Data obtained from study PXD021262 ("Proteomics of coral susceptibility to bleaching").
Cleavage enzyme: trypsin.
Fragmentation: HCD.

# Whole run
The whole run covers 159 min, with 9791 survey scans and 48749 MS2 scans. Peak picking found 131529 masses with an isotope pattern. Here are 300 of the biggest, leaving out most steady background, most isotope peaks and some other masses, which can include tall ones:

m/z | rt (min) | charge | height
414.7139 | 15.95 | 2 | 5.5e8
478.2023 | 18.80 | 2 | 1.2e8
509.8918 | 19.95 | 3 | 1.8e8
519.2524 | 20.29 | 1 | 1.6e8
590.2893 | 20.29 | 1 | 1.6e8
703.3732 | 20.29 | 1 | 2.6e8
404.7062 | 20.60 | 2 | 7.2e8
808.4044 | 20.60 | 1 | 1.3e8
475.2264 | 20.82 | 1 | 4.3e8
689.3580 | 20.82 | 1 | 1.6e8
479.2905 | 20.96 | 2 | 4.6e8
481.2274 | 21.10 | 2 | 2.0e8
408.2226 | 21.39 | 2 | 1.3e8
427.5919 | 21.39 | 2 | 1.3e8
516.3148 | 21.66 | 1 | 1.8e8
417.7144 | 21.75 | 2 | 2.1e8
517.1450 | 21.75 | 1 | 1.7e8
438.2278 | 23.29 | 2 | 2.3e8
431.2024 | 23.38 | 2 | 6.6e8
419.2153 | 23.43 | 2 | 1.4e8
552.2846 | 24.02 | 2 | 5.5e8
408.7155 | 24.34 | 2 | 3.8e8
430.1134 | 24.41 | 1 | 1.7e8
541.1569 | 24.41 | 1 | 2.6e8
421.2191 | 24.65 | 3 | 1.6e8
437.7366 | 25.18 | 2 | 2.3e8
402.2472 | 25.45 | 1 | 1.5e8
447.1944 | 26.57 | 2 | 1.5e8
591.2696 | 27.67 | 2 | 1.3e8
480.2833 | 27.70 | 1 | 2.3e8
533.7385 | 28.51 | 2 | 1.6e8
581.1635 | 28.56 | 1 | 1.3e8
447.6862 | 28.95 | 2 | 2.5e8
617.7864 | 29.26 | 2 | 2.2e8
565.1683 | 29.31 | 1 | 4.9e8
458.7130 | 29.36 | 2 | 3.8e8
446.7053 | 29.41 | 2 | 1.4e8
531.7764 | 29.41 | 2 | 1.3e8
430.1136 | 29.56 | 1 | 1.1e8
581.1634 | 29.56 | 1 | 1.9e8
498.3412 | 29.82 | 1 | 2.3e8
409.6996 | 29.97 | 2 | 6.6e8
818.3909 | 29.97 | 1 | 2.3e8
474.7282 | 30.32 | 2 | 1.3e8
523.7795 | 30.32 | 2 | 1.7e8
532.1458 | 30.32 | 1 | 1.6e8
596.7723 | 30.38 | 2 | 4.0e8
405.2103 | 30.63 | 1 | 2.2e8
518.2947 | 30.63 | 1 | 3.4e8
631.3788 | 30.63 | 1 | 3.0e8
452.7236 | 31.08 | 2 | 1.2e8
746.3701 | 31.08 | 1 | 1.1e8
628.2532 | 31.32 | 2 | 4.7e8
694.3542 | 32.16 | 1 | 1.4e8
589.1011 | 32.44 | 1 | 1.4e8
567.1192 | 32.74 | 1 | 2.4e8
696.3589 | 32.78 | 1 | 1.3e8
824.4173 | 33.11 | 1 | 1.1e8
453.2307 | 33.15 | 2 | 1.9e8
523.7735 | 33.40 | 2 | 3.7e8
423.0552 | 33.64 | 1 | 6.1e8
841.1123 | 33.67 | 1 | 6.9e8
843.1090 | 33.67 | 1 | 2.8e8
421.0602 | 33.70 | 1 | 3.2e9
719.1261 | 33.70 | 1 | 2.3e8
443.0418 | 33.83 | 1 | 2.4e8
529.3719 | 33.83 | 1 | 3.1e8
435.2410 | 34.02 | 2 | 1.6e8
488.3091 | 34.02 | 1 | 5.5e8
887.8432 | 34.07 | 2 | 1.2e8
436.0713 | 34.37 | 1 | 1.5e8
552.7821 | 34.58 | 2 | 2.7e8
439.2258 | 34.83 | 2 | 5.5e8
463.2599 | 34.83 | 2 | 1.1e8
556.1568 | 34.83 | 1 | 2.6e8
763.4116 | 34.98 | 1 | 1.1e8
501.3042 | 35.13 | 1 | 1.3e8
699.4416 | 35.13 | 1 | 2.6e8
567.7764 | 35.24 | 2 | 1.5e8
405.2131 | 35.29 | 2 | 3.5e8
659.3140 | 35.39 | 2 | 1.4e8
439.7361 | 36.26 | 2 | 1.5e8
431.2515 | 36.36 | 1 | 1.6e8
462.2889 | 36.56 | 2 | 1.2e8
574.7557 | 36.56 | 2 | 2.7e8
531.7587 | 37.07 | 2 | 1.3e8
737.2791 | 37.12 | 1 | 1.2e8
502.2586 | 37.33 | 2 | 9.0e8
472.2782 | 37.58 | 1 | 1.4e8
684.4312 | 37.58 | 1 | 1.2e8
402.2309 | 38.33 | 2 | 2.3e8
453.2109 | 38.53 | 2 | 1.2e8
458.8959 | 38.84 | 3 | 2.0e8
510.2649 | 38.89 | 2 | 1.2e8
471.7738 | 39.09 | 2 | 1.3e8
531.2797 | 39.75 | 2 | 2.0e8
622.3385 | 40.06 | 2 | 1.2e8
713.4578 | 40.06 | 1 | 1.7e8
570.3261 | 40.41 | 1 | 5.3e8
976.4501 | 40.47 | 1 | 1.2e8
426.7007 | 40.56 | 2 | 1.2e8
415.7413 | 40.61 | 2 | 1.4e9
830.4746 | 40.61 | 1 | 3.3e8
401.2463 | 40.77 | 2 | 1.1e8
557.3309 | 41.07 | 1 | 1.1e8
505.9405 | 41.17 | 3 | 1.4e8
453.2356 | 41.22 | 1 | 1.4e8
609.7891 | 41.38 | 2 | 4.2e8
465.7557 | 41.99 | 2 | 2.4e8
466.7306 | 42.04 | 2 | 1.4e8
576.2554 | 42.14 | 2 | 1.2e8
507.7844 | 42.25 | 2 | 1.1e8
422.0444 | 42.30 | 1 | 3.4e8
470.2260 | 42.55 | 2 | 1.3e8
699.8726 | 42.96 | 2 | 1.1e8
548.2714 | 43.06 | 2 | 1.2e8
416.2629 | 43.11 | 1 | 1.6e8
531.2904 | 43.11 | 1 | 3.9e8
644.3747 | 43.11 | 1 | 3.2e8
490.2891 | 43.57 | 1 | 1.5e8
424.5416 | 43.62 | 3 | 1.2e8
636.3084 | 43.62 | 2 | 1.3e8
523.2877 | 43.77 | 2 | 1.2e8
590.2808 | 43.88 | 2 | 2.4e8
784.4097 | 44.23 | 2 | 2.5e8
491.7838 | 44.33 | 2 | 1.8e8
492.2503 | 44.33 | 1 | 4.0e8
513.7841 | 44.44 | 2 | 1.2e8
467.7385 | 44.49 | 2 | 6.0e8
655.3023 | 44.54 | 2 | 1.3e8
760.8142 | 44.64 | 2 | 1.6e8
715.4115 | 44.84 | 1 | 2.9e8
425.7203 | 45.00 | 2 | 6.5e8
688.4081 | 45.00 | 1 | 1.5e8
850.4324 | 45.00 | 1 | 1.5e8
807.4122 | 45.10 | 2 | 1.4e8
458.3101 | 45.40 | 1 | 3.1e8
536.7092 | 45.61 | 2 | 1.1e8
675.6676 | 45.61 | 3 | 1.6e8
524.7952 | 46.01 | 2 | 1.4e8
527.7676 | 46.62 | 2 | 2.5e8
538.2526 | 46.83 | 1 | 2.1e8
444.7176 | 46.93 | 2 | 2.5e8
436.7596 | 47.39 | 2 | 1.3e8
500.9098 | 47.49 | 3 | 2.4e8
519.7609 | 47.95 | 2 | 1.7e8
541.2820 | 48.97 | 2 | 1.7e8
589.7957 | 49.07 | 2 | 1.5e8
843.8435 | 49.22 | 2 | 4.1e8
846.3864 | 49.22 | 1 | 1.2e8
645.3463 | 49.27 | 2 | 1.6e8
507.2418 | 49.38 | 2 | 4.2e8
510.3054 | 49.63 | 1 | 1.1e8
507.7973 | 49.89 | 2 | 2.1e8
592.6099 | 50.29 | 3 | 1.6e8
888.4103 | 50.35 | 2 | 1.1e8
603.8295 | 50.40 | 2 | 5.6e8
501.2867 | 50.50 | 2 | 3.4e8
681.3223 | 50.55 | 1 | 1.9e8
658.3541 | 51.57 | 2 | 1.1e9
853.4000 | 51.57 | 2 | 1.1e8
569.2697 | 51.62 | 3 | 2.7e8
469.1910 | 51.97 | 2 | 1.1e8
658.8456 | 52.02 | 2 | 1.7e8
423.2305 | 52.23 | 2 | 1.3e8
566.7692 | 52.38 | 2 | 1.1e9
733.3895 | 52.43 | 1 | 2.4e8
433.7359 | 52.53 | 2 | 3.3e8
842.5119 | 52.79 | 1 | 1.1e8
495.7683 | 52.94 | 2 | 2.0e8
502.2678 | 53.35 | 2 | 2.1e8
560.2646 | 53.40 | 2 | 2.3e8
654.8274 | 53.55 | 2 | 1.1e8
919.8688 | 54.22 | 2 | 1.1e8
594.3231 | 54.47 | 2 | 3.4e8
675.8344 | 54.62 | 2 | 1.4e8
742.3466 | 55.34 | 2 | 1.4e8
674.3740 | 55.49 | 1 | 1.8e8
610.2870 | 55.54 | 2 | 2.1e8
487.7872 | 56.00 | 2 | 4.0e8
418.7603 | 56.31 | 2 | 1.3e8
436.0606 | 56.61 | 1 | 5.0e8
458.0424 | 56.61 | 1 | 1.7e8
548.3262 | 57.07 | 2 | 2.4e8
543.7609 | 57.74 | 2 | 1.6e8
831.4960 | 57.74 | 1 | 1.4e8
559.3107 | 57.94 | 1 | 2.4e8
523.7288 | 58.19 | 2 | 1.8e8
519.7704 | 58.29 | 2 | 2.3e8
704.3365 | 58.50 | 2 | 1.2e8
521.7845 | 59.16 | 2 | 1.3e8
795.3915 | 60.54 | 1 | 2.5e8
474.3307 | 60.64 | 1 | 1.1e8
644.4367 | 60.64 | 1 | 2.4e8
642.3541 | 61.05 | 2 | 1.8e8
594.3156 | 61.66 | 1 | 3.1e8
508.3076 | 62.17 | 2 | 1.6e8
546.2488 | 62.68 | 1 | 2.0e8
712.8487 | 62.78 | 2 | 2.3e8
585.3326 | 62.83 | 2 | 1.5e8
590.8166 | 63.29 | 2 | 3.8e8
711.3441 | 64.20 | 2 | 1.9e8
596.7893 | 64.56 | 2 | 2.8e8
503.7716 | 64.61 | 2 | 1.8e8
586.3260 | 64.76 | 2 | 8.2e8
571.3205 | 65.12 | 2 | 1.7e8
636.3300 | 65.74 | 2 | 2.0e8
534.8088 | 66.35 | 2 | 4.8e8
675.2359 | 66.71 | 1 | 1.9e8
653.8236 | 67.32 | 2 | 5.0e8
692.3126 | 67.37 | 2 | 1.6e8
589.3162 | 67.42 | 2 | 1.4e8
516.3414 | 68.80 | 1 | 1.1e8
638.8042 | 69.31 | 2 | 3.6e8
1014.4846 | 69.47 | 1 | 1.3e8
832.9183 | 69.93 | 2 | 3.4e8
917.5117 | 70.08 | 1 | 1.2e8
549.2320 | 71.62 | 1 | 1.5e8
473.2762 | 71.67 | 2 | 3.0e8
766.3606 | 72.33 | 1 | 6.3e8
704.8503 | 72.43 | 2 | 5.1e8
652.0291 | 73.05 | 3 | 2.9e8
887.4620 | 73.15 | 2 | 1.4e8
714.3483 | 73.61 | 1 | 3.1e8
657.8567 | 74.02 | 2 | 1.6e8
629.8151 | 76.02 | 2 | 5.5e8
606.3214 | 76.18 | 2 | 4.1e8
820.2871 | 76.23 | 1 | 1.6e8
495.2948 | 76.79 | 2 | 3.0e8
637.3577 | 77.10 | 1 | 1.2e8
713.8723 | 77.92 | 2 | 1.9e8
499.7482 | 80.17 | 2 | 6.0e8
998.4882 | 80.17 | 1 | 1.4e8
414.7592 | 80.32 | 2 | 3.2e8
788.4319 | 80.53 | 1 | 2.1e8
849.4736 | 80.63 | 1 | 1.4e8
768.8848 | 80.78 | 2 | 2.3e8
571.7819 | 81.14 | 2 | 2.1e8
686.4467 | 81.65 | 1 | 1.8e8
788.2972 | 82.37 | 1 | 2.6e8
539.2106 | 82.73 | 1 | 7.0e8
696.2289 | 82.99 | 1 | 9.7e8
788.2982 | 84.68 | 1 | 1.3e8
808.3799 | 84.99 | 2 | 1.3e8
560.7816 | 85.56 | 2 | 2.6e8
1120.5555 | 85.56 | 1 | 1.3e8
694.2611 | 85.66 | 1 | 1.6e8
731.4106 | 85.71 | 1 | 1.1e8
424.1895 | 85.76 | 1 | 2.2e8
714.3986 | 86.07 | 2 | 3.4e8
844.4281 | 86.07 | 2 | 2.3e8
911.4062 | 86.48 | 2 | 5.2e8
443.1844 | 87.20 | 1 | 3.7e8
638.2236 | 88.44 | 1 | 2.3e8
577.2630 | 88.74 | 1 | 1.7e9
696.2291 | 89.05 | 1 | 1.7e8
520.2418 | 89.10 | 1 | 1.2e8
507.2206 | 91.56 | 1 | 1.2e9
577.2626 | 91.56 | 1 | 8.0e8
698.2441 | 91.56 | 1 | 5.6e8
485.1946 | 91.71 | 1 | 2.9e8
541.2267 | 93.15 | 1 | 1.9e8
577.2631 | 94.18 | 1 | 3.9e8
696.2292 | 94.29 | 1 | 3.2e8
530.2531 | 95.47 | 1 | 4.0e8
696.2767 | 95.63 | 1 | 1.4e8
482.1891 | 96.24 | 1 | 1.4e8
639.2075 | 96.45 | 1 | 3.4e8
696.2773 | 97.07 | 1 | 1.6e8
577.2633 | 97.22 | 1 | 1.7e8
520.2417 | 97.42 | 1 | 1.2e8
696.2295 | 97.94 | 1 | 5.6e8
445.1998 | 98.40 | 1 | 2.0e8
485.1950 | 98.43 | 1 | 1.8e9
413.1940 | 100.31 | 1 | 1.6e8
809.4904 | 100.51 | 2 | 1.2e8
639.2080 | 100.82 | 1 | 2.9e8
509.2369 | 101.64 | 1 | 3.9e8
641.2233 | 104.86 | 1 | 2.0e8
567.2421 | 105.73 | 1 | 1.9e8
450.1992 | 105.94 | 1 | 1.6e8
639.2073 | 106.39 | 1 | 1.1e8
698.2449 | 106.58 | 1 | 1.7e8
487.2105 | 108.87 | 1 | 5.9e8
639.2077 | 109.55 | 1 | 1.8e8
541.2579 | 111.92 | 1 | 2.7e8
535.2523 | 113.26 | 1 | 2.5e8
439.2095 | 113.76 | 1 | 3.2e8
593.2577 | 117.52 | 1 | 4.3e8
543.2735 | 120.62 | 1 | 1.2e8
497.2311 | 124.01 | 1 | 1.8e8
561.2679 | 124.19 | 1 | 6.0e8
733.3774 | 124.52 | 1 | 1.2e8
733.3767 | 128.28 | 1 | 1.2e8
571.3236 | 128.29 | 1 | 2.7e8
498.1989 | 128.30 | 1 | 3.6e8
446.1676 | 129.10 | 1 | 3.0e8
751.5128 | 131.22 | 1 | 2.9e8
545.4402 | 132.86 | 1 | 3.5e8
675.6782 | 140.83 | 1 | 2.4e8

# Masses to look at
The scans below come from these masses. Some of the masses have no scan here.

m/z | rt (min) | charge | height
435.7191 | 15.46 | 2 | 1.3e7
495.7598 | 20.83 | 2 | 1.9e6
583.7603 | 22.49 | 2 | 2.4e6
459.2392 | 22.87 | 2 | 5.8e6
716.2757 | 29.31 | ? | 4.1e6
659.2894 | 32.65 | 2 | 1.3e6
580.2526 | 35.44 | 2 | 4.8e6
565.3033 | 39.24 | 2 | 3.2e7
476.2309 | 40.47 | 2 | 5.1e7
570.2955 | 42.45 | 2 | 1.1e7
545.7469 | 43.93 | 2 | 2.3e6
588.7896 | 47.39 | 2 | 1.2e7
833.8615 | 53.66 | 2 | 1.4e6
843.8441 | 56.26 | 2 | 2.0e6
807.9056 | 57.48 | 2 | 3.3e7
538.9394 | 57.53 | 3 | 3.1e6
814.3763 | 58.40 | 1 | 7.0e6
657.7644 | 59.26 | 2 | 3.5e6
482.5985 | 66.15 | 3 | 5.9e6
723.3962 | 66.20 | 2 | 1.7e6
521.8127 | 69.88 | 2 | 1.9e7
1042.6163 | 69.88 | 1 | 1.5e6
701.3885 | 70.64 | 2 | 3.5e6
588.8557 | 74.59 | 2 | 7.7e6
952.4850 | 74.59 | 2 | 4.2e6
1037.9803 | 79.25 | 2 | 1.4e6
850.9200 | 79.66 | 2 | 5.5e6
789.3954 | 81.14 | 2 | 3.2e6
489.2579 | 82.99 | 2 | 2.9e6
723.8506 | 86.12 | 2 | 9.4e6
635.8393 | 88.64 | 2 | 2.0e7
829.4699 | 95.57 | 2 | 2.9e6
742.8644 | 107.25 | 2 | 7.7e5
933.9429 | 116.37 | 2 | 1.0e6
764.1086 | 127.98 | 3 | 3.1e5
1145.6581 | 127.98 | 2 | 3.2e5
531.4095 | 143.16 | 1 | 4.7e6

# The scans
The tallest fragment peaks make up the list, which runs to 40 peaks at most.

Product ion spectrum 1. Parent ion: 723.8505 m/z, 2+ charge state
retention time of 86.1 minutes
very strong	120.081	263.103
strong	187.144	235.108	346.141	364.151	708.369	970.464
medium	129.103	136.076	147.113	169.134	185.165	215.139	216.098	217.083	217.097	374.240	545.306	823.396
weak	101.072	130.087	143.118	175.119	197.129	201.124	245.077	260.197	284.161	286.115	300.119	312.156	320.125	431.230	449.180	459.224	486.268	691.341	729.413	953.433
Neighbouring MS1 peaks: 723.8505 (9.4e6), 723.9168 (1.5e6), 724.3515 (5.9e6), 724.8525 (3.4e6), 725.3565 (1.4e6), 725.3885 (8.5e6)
Explained peaks: 147.113: y1 +K, 260.197: y2 +L, 374.240: y3 +N, 545.306: y5 +GN, 708.369: y6 +Y, 823.396: y7 +D, 970.464: y8 +F, 263.103: b2 +FD, 364.151: b3 +T, 129.103: y1-H2O, 130.087: y1-NH3, 691.341: y6-NH3, 953.433: y8-NH3, 346.141: b3-H2O, 459.224: b4-H2O, 235.108: a2, 187.144: internal-TI-CO, 197.129: internal-TI-H2O, 215.139: internal-TI, 217.083: internal-DT, 286.115: internal-GNN, 449.180: internal-YGNN, 120.081: immonium F, 136.076: immonium Y
Best hit: FDTIFDYGNNLK (0.99)

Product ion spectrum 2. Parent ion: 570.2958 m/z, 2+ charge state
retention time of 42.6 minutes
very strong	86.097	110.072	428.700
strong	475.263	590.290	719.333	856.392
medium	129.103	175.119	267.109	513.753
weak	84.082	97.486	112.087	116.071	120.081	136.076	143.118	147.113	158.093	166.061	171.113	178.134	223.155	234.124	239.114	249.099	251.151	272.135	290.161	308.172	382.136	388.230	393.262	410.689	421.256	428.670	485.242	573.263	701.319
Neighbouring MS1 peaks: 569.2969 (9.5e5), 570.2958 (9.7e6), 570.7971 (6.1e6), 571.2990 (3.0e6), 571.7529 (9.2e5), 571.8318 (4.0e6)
Explained peaks: 175.119: y1 +R, 388.230: y3 +VN, 475.263: y4 +S, 590.290: y5 +D, 719.333: y6 +E, 856.392: y7 +H, 428.700: y7 2+, 485.242: y8 2+ +I, 513.753: y9 2+ +G, 171.113: b2 +LG, 421.256: b4 +IH, 158.093: y1-NH3, 272.135: y2-NH3, 573.263: y5-NH3, 701.319: y6-H2O, 143.118: a2, 393.262: a4, 223.155: internal-IH-CO, 239.114: internal-HE-CO, 249.099: internal-HE-H2O, 251.151: internal-IH, 267.109: internal-HE, 308.172: internal-GIH, 382.136: internal-HED, 86.097: immonium L/I, 110.072: immonium H, 112.087: immonium R-NH3
Best hit: LGIHEDSVNR (0.99)

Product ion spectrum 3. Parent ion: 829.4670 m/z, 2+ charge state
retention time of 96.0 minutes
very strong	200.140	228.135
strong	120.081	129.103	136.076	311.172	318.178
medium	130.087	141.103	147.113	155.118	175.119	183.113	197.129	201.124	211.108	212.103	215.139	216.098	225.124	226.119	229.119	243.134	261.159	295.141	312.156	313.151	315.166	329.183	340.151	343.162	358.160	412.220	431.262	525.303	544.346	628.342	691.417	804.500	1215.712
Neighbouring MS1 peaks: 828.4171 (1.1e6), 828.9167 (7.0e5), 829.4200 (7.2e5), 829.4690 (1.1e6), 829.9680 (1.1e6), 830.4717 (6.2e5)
Explained peaks: 147.113: y1 +K, 261.159: y2 +N, 318.178: y3 +G, 431.262: y4 +I, 544.346: y5 +L, 691.417: y6 +F, 804.500: y7 +I, 1215.712: y11, 228.135: b2 +NL, 329.183: b3 +T, 129.103: y1-H2O, 130.087: y1-NH3, 211.108: b2-NH3, 311.172: b3-H2O, 312.156: b3-NH3, 200.140: a2, 183.113: internal-TV-H2O, 197.129: internal-LT-H2O, 201.124: internal-TV, 212.103: internal-NP, 215.139: internal-LT, 216.098: internal-TN, 295.141: internal-TNP-H2O, 313.151: internal-TNP, 315.166: internal-NTV, 412.220: internal-PNTV, 525.303: internal-PNTVI, 120.081: immonium F
Best hit: NLTNPNTVIFLIGNK (0.99)

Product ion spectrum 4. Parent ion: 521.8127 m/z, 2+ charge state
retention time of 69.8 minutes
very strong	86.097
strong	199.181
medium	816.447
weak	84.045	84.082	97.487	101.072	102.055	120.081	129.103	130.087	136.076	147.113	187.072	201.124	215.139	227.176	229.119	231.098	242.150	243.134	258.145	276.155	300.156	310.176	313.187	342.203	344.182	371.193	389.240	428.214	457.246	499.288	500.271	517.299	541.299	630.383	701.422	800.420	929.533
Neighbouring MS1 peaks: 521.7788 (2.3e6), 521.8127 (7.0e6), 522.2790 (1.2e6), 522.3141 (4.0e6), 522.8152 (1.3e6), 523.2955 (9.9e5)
Explained peaks: 147.113: y1 +K, 276.155: y2 +E, 389.240: y3 +L, 517.299: y4 +Q, 630.383: y5 +I, 701.422: y6 +A, 816.447: y7 +D, 929.533: y8 +L, 227.176: b2 +LL, 342.203: b3 +D, 129.103: y1-H2O, 130.087: y1-NH3, 258.145: y2-H2O, 499.288: y4-H2O, 500.271: y4-NH3, 199.181: a2, 187.072: internal-DA, 201.124: internal-LD-CO, 215.139: internal-LE-CO, 229.119: internal-LD, 242.150: internal-IQ, 243.134: internal-LE, 300.156: internal-LDA, 313.187: internal-AIQ, 371.193: internal-QLE, 428.214: internal-DAIQ, 84.045: immonium E-H2O, 84.082: immonium K-NH3, 86.097: immonium L/I, 101.072: immonium Q, 102.055: immonium E
Best hit: LLDAIQLEK (0.99)

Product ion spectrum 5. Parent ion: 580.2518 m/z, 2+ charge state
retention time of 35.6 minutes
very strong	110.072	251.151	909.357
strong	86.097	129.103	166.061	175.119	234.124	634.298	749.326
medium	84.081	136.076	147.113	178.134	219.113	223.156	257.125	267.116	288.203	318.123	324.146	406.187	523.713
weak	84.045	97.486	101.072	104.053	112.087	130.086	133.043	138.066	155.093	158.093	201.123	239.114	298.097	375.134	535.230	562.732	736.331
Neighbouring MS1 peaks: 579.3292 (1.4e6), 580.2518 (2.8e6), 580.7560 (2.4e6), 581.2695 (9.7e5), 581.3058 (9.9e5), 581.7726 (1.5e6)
Explained peaks: 175.119: y1 +R, 406.187: y3 +AC[Carbamidomethyl], 535.230: y4 +E, 634.298: y5 +V, 749.326: y6 +D, 909.357: y7 +C[Carbamidomethyl], 523.713: y8 2+ +H, 251.151: b2 +LH, 158.093: y1-NH3, 318.123: y2-NH3, 223.156: a2, 298.097: internal-HC[Carbamidomethyl], 375.134: internal-C[Carbamidomethyl]DV, 84.045: immonium E-H2O, 86.097: immonium L/I, 110.072: immonium H, 112.087: immonium R-NH3, 133.043: immonium C(cam)
Best hit: LHC[Carbamidomethyl]DVEAC[Carbamidomethyl]R (0.90)

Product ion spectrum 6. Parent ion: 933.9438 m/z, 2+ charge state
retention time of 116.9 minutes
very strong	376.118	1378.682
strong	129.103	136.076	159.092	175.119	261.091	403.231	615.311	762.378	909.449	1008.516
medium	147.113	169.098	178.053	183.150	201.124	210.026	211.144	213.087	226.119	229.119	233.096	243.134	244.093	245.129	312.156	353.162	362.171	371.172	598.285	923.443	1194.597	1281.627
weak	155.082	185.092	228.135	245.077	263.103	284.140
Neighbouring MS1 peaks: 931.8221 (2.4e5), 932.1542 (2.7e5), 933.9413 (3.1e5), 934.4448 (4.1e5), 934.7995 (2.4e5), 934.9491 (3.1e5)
Explained peaks: 175.119: y1 +R, 403.231: y3 +VE, 615.311: y5 +PD, 762.378: y6 +F, 909.449: y7 +F, 1008.516: y8 +V, 1194.597: y9 +W, 1281.627: y10 +S, 1378.682: y11 +P, 261.091: b2 +ME, 376.118: b3 +D, 598.285: y5-NH3, 233.096: a2, 183.150: internal-LP-CO, 185.092: internal-PS, 201.124: internal-DL-CO, 211.144: internal-LP, 213.087: internal-PD, 229.119: internal-DL, 245.077: internal-ED, 245.129: internal-FP, 312.156: internal-PDV, 353.162: internal-PSW-H2O, 371.172: internal-PSW, 159.092: immonium W
Best hit: MEDLPSWVFFPDVER (0.99)

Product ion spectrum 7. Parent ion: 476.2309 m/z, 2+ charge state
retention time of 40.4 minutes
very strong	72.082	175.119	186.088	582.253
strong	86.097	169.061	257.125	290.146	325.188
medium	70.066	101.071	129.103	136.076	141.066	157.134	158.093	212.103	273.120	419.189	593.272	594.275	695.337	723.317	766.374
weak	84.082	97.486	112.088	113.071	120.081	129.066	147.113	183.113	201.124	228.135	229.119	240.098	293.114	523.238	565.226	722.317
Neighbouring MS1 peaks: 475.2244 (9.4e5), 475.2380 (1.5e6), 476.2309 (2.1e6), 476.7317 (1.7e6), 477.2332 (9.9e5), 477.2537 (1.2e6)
Explained peaks: 175.119: y1 +R, 290.146: y2 +D, 419.189: y3 +E, 582.253: y4 +Y, 695.337: y5 +I, 766.374: y6 +A, 186.088: b2 +AN, 257.125: b3 +A, 273.120: y2-NH3, 565.226: y4-NH3, 169.061: b2-NH3, 240.098: b3-NH3, 158.093: a2, 293.114: internal-YE, 86.097: immonium L/I, 112.088: immonium R-NH3, 136.076: immonium Y
Best hit: ANAIYEDR (0.99)

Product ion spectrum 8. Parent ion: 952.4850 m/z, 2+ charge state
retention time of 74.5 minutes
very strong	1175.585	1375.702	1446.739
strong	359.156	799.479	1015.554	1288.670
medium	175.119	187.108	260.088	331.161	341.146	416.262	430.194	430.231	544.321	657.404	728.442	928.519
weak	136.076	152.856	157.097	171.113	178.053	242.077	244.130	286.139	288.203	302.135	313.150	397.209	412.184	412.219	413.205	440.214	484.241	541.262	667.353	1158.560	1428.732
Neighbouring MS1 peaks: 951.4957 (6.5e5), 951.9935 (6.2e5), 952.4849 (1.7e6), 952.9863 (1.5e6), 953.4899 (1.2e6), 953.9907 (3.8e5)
Explained peaks: 175.119: y1 +R, 288.203: y2 +I, 416.262: y3 +Q, 544.321: y4 +Q, 657.404: y5 +L, 728.442: y6 +A, 799.479: y7 +A, 928.519: y8 +E, 1015.554: y9 +S, 1175.585: y10 +C[Carbamidomethyl], 1288.670: y11 +L, 1375.702: y12 +S, 1446.739: y13 +A, 157.097: b2 +VG, 244.130: b3 +S, 359.156: b4 +D, 1158.560: y10-NH3, 1428.732: y13-H2O, 341.146: b4-H2O, 440.214: b5-H2O, 331.161: a4, 171.113: internal-VA, 242.077: internal-GSD-H2O, 260.088: internal-GSD, 286.139: internal-DVA, 302.135: internal-SDV
Best hit: VGSDVASLC[Carbamidomethyl]SEAALQQIR (0.99)

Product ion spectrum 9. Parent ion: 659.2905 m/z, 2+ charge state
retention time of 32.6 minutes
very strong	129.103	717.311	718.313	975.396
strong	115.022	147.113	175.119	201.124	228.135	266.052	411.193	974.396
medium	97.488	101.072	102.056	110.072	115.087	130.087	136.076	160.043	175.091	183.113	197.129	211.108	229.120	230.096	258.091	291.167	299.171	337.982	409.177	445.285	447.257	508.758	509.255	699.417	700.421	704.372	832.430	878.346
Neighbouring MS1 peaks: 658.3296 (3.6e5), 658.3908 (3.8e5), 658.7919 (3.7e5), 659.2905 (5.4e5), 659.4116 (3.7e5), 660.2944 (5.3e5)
Explained peaks: 175.119: y1 +R, 717.311: y6, 974.396: y8 +PC[Carbamidomethyl], 228.135: b2 +LN, 211.108: b2-NH3, 718.313: y6 M+1, 975.396: y8 M+1
Best hit: LNNPC[Carbamidomethyl]PNC[Carbamidomethyl]NGR selected as M+2 (0.75); alternatively another sequence or form (0.25)

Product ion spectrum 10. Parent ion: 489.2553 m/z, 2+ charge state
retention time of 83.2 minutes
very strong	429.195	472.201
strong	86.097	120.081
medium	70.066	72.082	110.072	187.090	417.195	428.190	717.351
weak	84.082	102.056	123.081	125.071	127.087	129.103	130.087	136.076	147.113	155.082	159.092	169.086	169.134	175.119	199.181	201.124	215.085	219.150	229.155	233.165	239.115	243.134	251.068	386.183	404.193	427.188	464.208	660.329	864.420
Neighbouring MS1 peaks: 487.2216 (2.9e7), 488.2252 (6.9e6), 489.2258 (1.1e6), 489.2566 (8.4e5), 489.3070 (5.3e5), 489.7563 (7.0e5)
Explained peaks: 175.119: y1 +R, 464.208: y3 +WC, 660.329: y5 +PV, 717.351: y6 +G, 864.420: y7 +F, 233.165: a2, 70.066: immonium P, 72.082: immonium V, 86.097: immonium L/I, 120.081: immonium F, 159.092: immonium W
Best hit: IFGPVWCR (0.80); alternatively another sequence or form (0.20)

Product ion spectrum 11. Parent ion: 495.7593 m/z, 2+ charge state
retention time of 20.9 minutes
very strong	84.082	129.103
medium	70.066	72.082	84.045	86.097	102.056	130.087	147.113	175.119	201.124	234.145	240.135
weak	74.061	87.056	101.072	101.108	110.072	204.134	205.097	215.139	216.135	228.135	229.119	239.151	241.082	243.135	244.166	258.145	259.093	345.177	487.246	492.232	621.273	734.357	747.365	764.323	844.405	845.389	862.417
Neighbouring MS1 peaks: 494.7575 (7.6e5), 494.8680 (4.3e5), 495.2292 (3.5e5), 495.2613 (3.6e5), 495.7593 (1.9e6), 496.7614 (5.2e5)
Explained peaks: 147.113: y1 +K, 492.232: y4 +ESE, 621.273: y5 +E, 734.357: y6 +L, 862.417: y7 +Q, 844.405: b7, 129.103: y1-H2O, 130.087: y1-NH3, 258.145: y2-H2O, 345.177: y3-H2O, 845.389: y7-NH3, 239.151: b2-H2O, 240.135: b2-NH3, 101.108: a1, 487.246: parent-NH3 2+, 84.045: immonium E-H2O, 84.082: immonium K-NH3, 86.097: immonium L/I, 101.072: immonium Q, 102.056: immonium E
Best hit: KQLEESEK (0.98)

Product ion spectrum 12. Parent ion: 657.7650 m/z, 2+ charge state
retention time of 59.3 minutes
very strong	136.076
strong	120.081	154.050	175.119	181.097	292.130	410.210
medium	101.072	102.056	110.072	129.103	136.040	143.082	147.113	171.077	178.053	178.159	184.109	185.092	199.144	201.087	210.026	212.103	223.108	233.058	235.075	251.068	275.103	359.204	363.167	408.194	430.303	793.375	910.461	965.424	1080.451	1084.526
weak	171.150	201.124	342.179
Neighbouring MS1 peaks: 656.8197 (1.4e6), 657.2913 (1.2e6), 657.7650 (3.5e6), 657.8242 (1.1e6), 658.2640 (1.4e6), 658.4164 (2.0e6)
Explained peaks: 175.119: y1 +R, 793.375: y6, 965.424: y8 +GD, 1080.451: y9 +D, 235.075: b2 +SM[Oxidation], 171.077: b2-CH4SO, 120.081: immonium F
Best hit: SM[Oxidation]DGDGNFNWR (0.90)

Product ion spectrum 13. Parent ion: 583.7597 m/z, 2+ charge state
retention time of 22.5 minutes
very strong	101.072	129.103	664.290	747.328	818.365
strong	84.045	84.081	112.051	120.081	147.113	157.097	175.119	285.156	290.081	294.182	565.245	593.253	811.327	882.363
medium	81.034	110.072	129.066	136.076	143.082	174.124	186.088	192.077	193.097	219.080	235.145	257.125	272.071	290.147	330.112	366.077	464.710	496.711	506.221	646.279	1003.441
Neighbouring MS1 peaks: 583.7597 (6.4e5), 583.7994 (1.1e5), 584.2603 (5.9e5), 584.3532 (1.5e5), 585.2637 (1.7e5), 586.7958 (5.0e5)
Explained peaks: 175.119: y1 +R, 290.147: y2 +D, 506.221: y4 +SE, 593.253: y5 +S, 664.290: y6 +A, 811.327: y7 +M[Oxidation], 882.363: y8 +A, 157.097: b2 +VG, 285.156: b3 +Q, 646.279: y6-H2O, 747.328: y7-CH4SO, 818.365: y8-CH4SO, 496.711: y9-H2O 2+, 1003.441: y10-CH4SO, 129.103: a2, 257.125: internal-GQA, 84.045: immonium E-H2O, 101.072: immonium Q
Best hit: VGQAM[Oxidation]ASSEDR (0.99)

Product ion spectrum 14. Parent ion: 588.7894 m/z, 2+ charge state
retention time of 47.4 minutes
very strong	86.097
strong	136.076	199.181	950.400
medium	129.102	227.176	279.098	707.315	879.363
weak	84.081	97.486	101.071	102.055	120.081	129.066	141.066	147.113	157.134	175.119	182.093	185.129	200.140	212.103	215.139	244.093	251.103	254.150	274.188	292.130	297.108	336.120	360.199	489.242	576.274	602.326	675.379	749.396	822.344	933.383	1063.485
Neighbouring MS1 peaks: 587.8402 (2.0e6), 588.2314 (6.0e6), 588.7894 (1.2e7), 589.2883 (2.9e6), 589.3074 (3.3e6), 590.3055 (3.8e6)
Explained peaks: 175.119: y1 +R, 360.199: y3 +AN, 489.242: y4 +E, 576.274: y5 +S, 707.315: y6 +M, 822.344: y7 +D, 879.363: y8 +G, 950.400: y9 +A, 1063.485: y10 +L, 227.176: b2 +IL, 199.181: a2, 101.071: internal-AG-CO, 129.066: internal-AG, 157.134: internal-LA-CO, 185.129: internal-LA, 244.093: internal-AGD, 86.097: immonium L/I, 102.055: immonium E
Best hit: ILAGDMSEANR (0.99)

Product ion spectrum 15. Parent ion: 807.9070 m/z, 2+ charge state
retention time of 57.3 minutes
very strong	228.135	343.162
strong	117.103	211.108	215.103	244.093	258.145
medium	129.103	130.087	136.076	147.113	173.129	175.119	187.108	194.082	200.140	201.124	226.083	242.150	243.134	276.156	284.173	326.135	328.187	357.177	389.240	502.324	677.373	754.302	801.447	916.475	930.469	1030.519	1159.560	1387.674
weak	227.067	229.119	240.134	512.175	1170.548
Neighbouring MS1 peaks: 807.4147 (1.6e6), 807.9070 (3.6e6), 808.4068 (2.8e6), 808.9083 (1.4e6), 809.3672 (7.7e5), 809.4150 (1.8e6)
Explained peaks: 147.113: y1 +K, 276.156: y2 +E, 389.240: y3 +I, 502.324: y4 +L, 801.447: y7 +GNQ, 916.475: y8 +D, 1030.519: y9 +N, 1159.560: y10 +E, 1387.674: y12 +DI, 228.135: b2 +VQ, 343.162: b3 +D, 129.103: y1-H2O, 130.087: y1-NH3, 258.145: y2-H2O, 211.108: b2-NH3, 326.135: b3-NH3, 200.140: a2, 201.124: internal-DI-CO, 229.119: internal-DI, 242.150: internal-QL, 243.134: internal-IE, 244.093: internal-QD, 357.177: internal-QDI
Best hit: VQDIENDGNQLIEK (0.99)

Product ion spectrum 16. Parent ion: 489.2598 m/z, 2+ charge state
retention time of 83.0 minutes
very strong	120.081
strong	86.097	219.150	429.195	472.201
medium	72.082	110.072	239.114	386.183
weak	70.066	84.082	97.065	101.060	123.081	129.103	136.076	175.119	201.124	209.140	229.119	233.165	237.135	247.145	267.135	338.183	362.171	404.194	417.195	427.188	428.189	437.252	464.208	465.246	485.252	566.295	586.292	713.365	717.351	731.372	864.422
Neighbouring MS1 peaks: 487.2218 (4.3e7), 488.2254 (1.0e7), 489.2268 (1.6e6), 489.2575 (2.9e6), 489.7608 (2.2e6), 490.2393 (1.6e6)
Explained peaks: 175.119: y1 +R, 464.208: y3 +WC, 717.351: y6 +GPV, 864.422: y7 +F, 233.165: a2, 70.066: immonium P, 72.082: immonium V, 86.097: immonium L/I, 120.081: immonium F
Best hit: IFGPVWCR (0.25); alternatively another sequence or form (0.75)

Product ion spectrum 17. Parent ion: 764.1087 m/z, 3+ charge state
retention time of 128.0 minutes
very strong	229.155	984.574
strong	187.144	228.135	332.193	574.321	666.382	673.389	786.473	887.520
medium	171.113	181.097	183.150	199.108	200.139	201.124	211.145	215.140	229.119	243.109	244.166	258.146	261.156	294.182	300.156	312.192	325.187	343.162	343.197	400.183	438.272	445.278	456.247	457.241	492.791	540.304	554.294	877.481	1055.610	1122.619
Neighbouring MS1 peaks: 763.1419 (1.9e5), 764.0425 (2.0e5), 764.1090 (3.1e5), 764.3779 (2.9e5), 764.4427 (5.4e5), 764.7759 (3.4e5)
Explained peaks: none
Best hit: unassigned

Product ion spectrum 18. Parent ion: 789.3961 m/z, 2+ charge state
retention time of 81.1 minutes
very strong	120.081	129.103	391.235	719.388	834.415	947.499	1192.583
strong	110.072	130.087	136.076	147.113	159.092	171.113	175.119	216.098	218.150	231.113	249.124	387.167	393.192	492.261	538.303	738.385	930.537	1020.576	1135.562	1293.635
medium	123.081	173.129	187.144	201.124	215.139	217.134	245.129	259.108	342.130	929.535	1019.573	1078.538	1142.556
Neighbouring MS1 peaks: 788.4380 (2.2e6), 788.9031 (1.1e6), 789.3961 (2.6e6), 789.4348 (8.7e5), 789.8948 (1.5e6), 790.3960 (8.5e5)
Explained peaks: 175.119: y1 +R, 393.192: y3 +MS, 492.261: y4 +V, 719.388: y6 +NI, 834.415: y7 +D, 947.499: y8 +L, 1078.538: y9 +M, 1135.562: y10 +G, 1192.583: y11 +G, 1293.635: y12 +T, 171.113: b2 +IG, 216.098: internal-TGG
Best hit: IGNTGGMLDNIVMSR (0.99)

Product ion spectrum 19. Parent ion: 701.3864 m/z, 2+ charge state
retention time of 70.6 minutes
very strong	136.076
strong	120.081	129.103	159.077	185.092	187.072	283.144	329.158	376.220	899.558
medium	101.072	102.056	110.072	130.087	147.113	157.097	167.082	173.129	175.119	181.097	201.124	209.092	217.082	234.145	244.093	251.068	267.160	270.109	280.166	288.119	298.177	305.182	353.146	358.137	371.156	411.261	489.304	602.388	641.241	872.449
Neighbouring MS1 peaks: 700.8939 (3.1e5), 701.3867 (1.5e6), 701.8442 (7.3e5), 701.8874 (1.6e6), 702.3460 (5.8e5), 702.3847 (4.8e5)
Explained peaks: 147.113: y1 +K, 234.145: y2 +S, 305.182: y3 +A, 376.220: y4 +A, 489.304: y5 +L, 602.388: y6 +L, 899.558: y9 +PSL, 187.072: b2 +DA, 288.119: b3 +T, 129.103: y1-H2O, 130.087: y1-NH3, 270.109: b3-H2O, 371.156: b4-H2O, 159.077: a2, 280.166: internal-PSL-H2O, 298.177: internal-PSL, 411.261: internal-PSLL
Best hit: DATTNPSLLLAASK (0.99)

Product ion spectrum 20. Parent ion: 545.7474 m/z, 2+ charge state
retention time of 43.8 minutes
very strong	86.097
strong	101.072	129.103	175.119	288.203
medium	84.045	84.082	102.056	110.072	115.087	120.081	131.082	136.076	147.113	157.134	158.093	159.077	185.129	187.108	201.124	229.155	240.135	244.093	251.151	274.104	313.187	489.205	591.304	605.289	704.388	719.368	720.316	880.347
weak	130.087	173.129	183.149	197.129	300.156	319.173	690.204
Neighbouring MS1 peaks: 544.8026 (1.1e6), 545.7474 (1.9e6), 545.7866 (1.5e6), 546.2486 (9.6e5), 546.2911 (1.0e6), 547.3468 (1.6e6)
Explained peaks: 175.119: y1 +R, 288.203: y2 +I, 605.289: y5 +SDD, 720.316: y6 +D, 880.347: y7 +C[Carbamidomethyl], 489.205: y8 2+ +P, 158.093: y1-NH3, 183.149: a2, 690.204: internal-PC[Carbamidomethyl]DSDD, 86.097: immonium L/I
Best hit: LPC[Carbamidomethyl]DSDDIR (0.95)

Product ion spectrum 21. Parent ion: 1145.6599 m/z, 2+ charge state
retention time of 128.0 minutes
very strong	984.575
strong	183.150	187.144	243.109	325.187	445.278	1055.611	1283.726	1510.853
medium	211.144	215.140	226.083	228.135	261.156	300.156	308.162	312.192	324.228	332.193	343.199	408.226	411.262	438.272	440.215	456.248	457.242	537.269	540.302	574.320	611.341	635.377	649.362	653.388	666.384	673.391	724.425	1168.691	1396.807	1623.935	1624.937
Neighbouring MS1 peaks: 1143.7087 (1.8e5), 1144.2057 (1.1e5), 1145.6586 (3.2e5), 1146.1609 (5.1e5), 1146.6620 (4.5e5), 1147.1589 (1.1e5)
Explained peaks: none
Best hit: unidentified

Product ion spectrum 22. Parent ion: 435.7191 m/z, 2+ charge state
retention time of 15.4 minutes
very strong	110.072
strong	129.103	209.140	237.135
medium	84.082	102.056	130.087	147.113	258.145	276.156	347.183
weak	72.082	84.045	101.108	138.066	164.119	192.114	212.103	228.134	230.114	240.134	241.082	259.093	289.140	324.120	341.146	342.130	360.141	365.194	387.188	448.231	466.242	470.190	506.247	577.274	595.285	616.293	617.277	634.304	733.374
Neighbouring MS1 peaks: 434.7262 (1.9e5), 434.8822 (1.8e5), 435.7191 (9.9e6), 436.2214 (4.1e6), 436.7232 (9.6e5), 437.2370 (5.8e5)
Explained peaks: 147.113: y1 +K, 276.156: y2 +E, 506.247: y4 +TE, 634.304: y5 +Q, 733.374: y6 +V, 237.135: b2 +HV, 365.194: b3 +Q, 466.242: b4 +T, 595.285: b5 +E, 129.103: y1-H2O, 130.087: y1-NH3, 258.145: y2-H2O, 387.188: y3-H2O, 616.293: y5-H2O, 617.277: y5-NH3, 347.183: b3-H2O, 448.231: b4-H2O, 577.274: b5-H2O, 289.140: b5-H2O 2+, 209.140: a2, 212.103: internal-QT-H2O, 228.134: internal-VQ, 230.114: internal-QT, 241.082: internal-EE-H2O, 259.093: internal-EE, 342.130: internal-TEE-H2O, 360.141: internal-TEE, 72.082: immonium V, 84.045: immonium E-H2O, 84.082: immonium K-NH3, 101.108: immonium K, 102.056: immonium E, 110.072: immonium H
Best hit: HVQTEEK (0.99)

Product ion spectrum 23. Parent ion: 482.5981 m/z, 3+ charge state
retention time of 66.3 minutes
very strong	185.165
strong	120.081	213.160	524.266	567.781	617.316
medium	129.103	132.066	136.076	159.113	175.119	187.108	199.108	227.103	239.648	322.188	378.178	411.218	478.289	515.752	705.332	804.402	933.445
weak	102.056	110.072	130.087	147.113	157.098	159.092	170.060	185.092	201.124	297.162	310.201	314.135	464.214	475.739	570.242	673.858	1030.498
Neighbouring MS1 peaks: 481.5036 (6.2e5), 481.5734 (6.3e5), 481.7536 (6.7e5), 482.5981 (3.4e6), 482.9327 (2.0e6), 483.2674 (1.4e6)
Explained peaks: 175.119: y1 +R, 322.188: y2 +F, 478.289: y3 +R, 239.648: y3 2+, 297.162: y4 2+ +D, 411.218: y6 2+ +VE, 475.739: y7 2+ +E, 524.266: y8 2+ +P, 567.781: y9 2+ +S, 617.316: y10 2+ +V, 673.858: y11 2+ +I, 213.160: b2 +VI, 705.332: y5-NH3, 804.402: y6-NH3, 933.445: y7-NH3, 1030.498: y8-NH3, 515.752: y8-NH3 2+, 185.165: a2, 157.098: internal-SP-CO, 159.113: internal-VS-CO, 185.092: internal-SP, 187.108: internal-VS, 199.108: internal-PE-CO, 227.103: internal-PE, 314.135: internal-SPE, 570.242: internal-PEVED, 102.056: immonium E, 120.081: immonium F
Best hit: VIVSPEVEDRFR (0.99)

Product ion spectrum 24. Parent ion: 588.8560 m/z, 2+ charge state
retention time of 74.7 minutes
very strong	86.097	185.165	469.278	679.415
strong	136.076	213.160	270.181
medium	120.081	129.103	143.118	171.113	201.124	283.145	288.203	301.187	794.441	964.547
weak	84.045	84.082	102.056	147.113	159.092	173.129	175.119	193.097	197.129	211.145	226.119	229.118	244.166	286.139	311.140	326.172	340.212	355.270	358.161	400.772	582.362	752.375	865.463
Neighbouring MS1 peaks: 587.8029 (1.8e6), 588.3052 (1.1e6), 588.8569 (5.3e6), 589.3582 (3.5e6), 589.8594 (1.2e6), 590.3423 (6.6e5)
Explained peaks: 147.113: y1 +K, 244.166: y2 +P, 301.187: y3 +G, 469.278: y5 +PA, 582.362: y6 +L, 679.415: y7 +P, 340.212: y7 2+, 794.441: y8 +D, 964.547: y10 +GI, 213.160: b2 +VL, 270.181: b3 +G, 129.103: y1-H2O, 185.165: a2, 143.118: internal-LG-CO, 171.113: internal-LG, 201.124: internal-ID-CO, 211.145: internal-PL, 226.119: internal-PAG, 229.118: internal-ID, 286.139: internal-GID, 326.172: internal-IDP, 84.082: immonium K-NH3, 86.097: immonium L/I
Best hit: VLGIDPLPAGPK (0.99)

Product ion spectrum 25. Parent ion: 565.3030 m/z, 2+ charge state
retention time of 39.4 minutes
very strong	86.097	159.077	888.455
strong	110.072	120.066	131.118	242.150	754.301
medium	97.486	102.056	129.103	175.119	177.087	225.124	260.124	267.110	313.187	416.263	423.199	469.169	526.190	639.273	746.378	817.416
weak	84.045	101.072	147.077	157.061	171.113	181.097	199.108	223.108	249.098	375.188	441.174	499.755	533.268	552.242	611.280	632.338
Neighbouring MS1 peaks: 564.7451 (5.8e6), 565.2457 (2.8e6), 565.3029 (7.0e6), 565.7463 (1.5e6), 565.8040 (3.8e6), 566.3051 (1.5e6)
Explained peaks: 175.119: y1 +R, 416.263: y3 +LQ, 632.338: y5 +SE, 746.378: y6 +N, 817.416: y7 +A, 888.455: y8 +A, 242.150: b2 +LQ, 313.187: b3 +A, 499.755: y9-H2O 2+, 225.124: b2-NH3, 84.045: immonium E-H2O, 86.097: immonium L/I, 101.072: immonium Q, 102.056: immonium E
Best hit: LQAANSELQR (0.99)

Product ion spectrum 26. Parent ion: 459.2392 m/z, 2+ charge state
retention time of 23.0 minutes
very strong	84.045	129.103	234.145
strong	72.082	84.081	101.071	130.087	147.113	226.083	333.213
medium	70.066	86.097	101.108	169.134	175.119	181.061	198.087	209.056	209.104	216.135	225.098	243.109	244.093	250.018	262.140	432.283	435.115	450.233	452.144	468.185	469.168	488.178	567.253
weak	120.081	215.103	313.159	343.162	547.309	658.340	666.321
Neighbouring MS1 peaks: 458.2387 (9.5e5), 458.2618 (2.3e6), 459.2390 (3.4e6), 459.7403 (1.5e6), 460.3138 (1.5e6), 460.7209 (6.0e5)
Explained peaks: 147.113: y1 +K, 234.145: y2 +S, 333.213: y3 +V, 432.283: y4 +V, 547.309: y5 +D, 243.109: b2 +QN, 129.103: y1-H2O, 130.087: y1-NH3, 216.135: y2-H2O, 658.340: y6-NH3, 225.098: b2-H2O, 226.083: b2-NH3, 468.185: b4-H2O, 469.168: b4-NH3, 567.253: b5-H2O, 666.321: b6-H2O, 101.071: a1, 450.233: parent-H2O 2+, 215.103: internal-DV, 244.093: internal-QD, 343.162: internal-QDV, 72.082: immonium V, 84.045: immonium Q-NH3, 84.081: immonium K-NH3, 101.108: immonium K
Best hit: QNQDVVSK (0.99)

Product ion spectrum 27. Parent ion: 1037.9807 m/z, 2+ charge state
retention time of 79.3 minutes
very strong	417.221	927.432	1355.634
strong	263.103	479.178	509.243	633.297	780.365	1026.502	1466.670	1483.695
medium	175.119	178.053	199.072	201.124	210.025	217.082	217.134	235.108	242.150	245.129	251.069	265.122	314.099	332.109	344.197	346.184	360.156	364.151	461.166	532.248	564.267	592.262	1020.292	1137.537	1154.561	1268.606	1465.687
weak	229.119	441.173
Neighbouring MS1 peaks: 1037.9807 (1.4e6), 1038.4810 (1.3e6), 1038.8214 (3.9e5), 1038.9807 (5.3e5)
Explained peaks: none
Best hit: no reliable match

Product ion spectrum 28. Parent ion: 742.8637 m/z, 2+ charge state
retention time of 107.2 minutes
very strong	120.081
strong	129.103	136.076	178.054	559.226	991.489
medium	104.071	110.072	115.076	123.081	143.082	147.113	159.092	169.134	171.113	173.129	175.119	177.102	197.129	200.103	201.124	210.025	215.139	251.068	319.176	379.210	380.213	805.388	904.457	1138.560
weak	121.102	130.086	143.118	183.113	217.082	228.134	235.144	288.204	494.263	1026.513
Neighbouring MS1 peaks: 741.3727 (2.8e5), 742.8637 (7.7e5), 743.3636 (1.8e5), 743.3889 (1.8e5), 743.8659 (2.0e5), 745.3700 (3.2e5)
Explained peaks: 175.119: y1 +R, 288.204: y2 +I, 805.388: y6, 904.457: y7 +V, 991.489: y8 +S, 1138.560: y9 +F, 143.082: b2 +AA, 200.103: b3 +G, 120.081: immonium F
Best hit: AAGFFSVMEQEIR (0.95)

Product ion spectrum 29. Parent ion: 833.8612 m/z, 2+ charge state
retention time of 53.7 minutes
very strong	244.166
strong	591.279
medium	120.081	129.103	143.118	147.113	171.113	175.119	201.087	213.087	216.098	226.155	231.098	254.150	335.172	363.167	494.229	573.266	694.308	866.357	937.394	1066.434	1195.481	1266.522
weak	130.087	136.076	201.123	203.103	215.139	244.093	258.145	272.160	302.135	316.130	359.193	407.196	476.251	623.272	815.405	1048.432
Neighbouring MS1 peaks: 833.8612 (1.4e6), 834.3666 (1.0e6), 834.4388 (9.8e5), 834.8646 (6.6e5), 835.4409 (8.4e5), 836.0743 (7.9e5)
Explained peaks: 147.113: y1 +K, 407.196: y3 +ME, 494.229: y4 +S, 623.272: y5 +E, 694.308: y6 +A, 866.357: y8 +GD, 937.394: y9 +A, 1066.434: y10 +E, 1195.481: y11 +E, 1266.522: y12 +A, 171.113: b2 +GL, 272.160: b3 +T, 129.103: y1-H2O, 130.087: y1-NH3, 258.145: y2-H2O, 1048.432: y10-H2O, 254.150: b3-H2O, 143.118: a2, 244.166: a3, 201.087: internal-EA, 203.103: internal-TE-CO, 213.087: internal-TE-H2O, 215.139: internal-LT, 231.098: internal-TE, 244.093: internal-AGD, 302.135: internal-TEA
Best hit: GLTEAEEAGDAESMEK (0.99)

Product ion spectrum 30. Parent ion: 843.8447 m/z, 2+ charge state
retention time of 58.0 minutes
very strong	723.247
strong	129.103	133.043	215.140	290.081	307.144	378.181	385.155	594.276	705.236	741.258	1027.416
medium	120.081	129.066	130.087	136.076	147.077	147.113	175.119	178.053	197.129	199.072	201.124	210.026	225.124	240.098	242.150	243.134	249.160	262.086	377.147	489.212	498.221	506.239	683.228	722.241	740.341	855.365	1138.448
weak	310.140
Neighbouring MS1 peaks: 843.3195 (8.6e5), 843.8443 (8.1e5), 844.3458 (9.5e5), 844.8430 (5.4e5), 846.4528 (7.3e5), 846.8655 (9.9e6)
Explained peaks: none
Best hit: no confident match

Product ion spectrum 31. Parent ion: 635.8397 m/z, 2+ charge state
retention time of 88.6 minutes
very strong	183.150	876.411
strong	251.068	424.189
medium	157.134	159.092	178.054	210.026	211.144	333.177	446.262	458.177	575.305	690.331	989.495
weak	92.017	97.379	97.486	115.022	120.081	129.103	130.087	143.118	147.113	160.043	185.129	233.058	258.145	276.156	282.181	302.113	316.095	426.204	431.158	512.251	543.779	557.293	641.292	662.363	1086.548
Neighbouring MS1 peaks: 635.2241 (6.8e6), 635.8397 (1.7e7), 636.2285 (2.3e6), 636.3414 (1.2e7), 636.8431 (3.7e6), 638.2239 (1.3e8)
Explained peaks: 147.113: y1 +K, 276.156: y2 +E, 333.177: y3 +G, 446.262: y4 +L, 575.305: y5 +E, 690.331: y6 +D, 876.411: y7 +W, 989.495: y8 +I, 1086.548: y9 +P, 543.779: y9 2+, 185.129: b2 +LA, 282.181: b3 +P, 129.103: y1-H2O, 130.087: y1-NH3, 258.145: y2-H2O, 557.293: y5-H2O, 157.134: a2, 183.150: internal-PI-CO, 211.144: internal-PI, 302.113: internal-WD, 431.158: internal-WDE, 512.251: internal-PIWD, 641.292: internal-PIWDE, 159.092: immonium W
Best hit: LAPIWDELGEK (0.99)

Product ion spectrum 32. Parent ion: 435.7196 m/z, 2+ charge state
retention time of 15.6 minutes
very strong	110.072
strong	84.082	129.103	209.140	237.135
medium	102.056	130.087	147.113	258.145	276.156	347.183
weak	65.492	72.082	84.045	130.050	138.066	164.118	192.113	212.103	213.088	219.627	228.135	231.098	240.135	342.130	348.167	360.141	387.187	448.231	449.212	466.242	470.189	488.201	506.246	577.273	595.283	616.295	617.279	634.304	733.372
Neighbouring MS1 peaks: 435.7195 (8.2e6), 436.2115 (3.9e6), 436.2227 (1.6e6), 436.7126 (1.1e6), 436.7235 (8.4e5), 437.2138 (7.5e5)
Same precursor as scan 22 and at about the same time. Shared peaks include scan 22's b2, b4, b5, y1, y2, y4, y5 and y6.
Explained peaks: 147.113: y1 +K, 276.156: y2 +E, 506.246: y4 +TE, 634.304: y5 +Q, 733.372: y6 +V, 237.135: b2 +HV, 466.242: b4 +QT, 595.283: b5 +E, 129.103: y1-H2O, 130.087: y1-NH3, 258.145: y2-H2O, 387.187: y3-H2O, 616.295: y5-H2O, 617.279: y5-NH3, 347.183: b3-H2O, 348.167: b3-NH3, 448.231: b4-H2O, 449.212: b4-NH3, 577.273: b5-H2O, 209.140: a2, 213.088: internal-TE-H2O, 228.135: internal-VQ, 231.098: internal-TE, 342.130: internal-TEE-H2O, 360.141: internal-TEE, 488.201: internal-QTEE, 72.082: immonium V, 84.045: immonium E-H2O, 84.082: immonium K-NH3, 102.056: immonium E, 110.072: immonium H
Best hit: HVQTEEK (0.99)

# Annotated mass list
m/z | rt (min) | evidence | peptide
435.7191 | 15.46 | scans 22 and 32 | HVQTEEK
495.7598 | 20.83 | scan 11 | KQLEESEK
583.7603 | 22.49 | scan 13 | VGQAM[Oxidation]ASSEDR
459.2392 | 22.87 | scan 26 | QNQDVVSK
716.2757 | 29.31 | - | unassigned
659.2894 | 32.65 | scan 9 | LNNPC[Carbamidomethyl]PNC[Carbamidomethyl]NGR selected as M+2 (uncertain)
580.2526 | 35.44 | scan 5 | LHC[Carbamidomethyl]DVEAC[Carbamidomethyl]R
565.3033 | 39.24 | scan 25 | LQAANSELQR
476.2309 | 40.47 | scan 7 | ANAIYEDR
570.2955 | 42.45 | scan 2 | LGIHEDSVNR
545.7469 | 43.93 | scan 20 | LPC[Carbamidomethyl]DSDDIR
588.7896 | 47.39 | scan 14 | ILAGDMSEANR
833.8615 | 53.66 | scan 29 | GLTEAEEAGDAESMEK
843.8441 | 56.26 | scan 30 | unassigned
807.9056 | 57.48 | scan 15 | VQDIENDGNQLIEK
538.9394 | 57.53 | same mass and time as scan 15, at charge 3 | VQDIENDGNQLIEK
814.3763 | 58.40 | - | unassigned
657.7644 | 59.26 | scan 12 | SM[Oxidation]DGDGNFNWR
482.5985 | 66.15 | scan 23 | VIVSPEVEDRFR
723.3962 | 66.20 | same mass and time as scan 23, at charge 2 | VIVSPEVEDRFR
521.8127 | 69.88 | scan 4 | LLDAIQLEK
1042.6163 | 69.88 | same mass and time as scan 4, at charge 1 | LLDAIQLEK
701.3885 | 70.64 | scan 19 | DATTNPSLLLAASK
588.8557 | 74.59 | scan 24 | VLGIDPLPAGPK
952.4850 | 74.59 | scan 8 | VGSDVASLC[Carbamidomethyl]SEAALQQIR
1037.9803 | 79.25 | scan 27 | unassigned
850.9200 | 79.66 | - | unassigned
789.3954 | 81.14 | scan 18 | IGNTGGMLDNIVMSR
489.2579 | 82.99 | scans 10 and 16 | IFGPVWCR (uncertain)
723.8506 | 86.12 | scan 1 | FDTIFDYGNNLK
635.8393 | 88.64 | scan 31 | LAPIWDELGEK
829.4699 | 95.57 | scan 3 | NLTNPNTVIFLIGNK
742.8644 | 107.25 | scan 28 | AAGFFSVMEQEIR
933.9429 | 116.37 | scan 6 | MEDLPSWVFFPDVER
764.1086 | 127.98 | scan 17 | unassigned
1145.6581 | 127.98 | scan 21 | unassigned
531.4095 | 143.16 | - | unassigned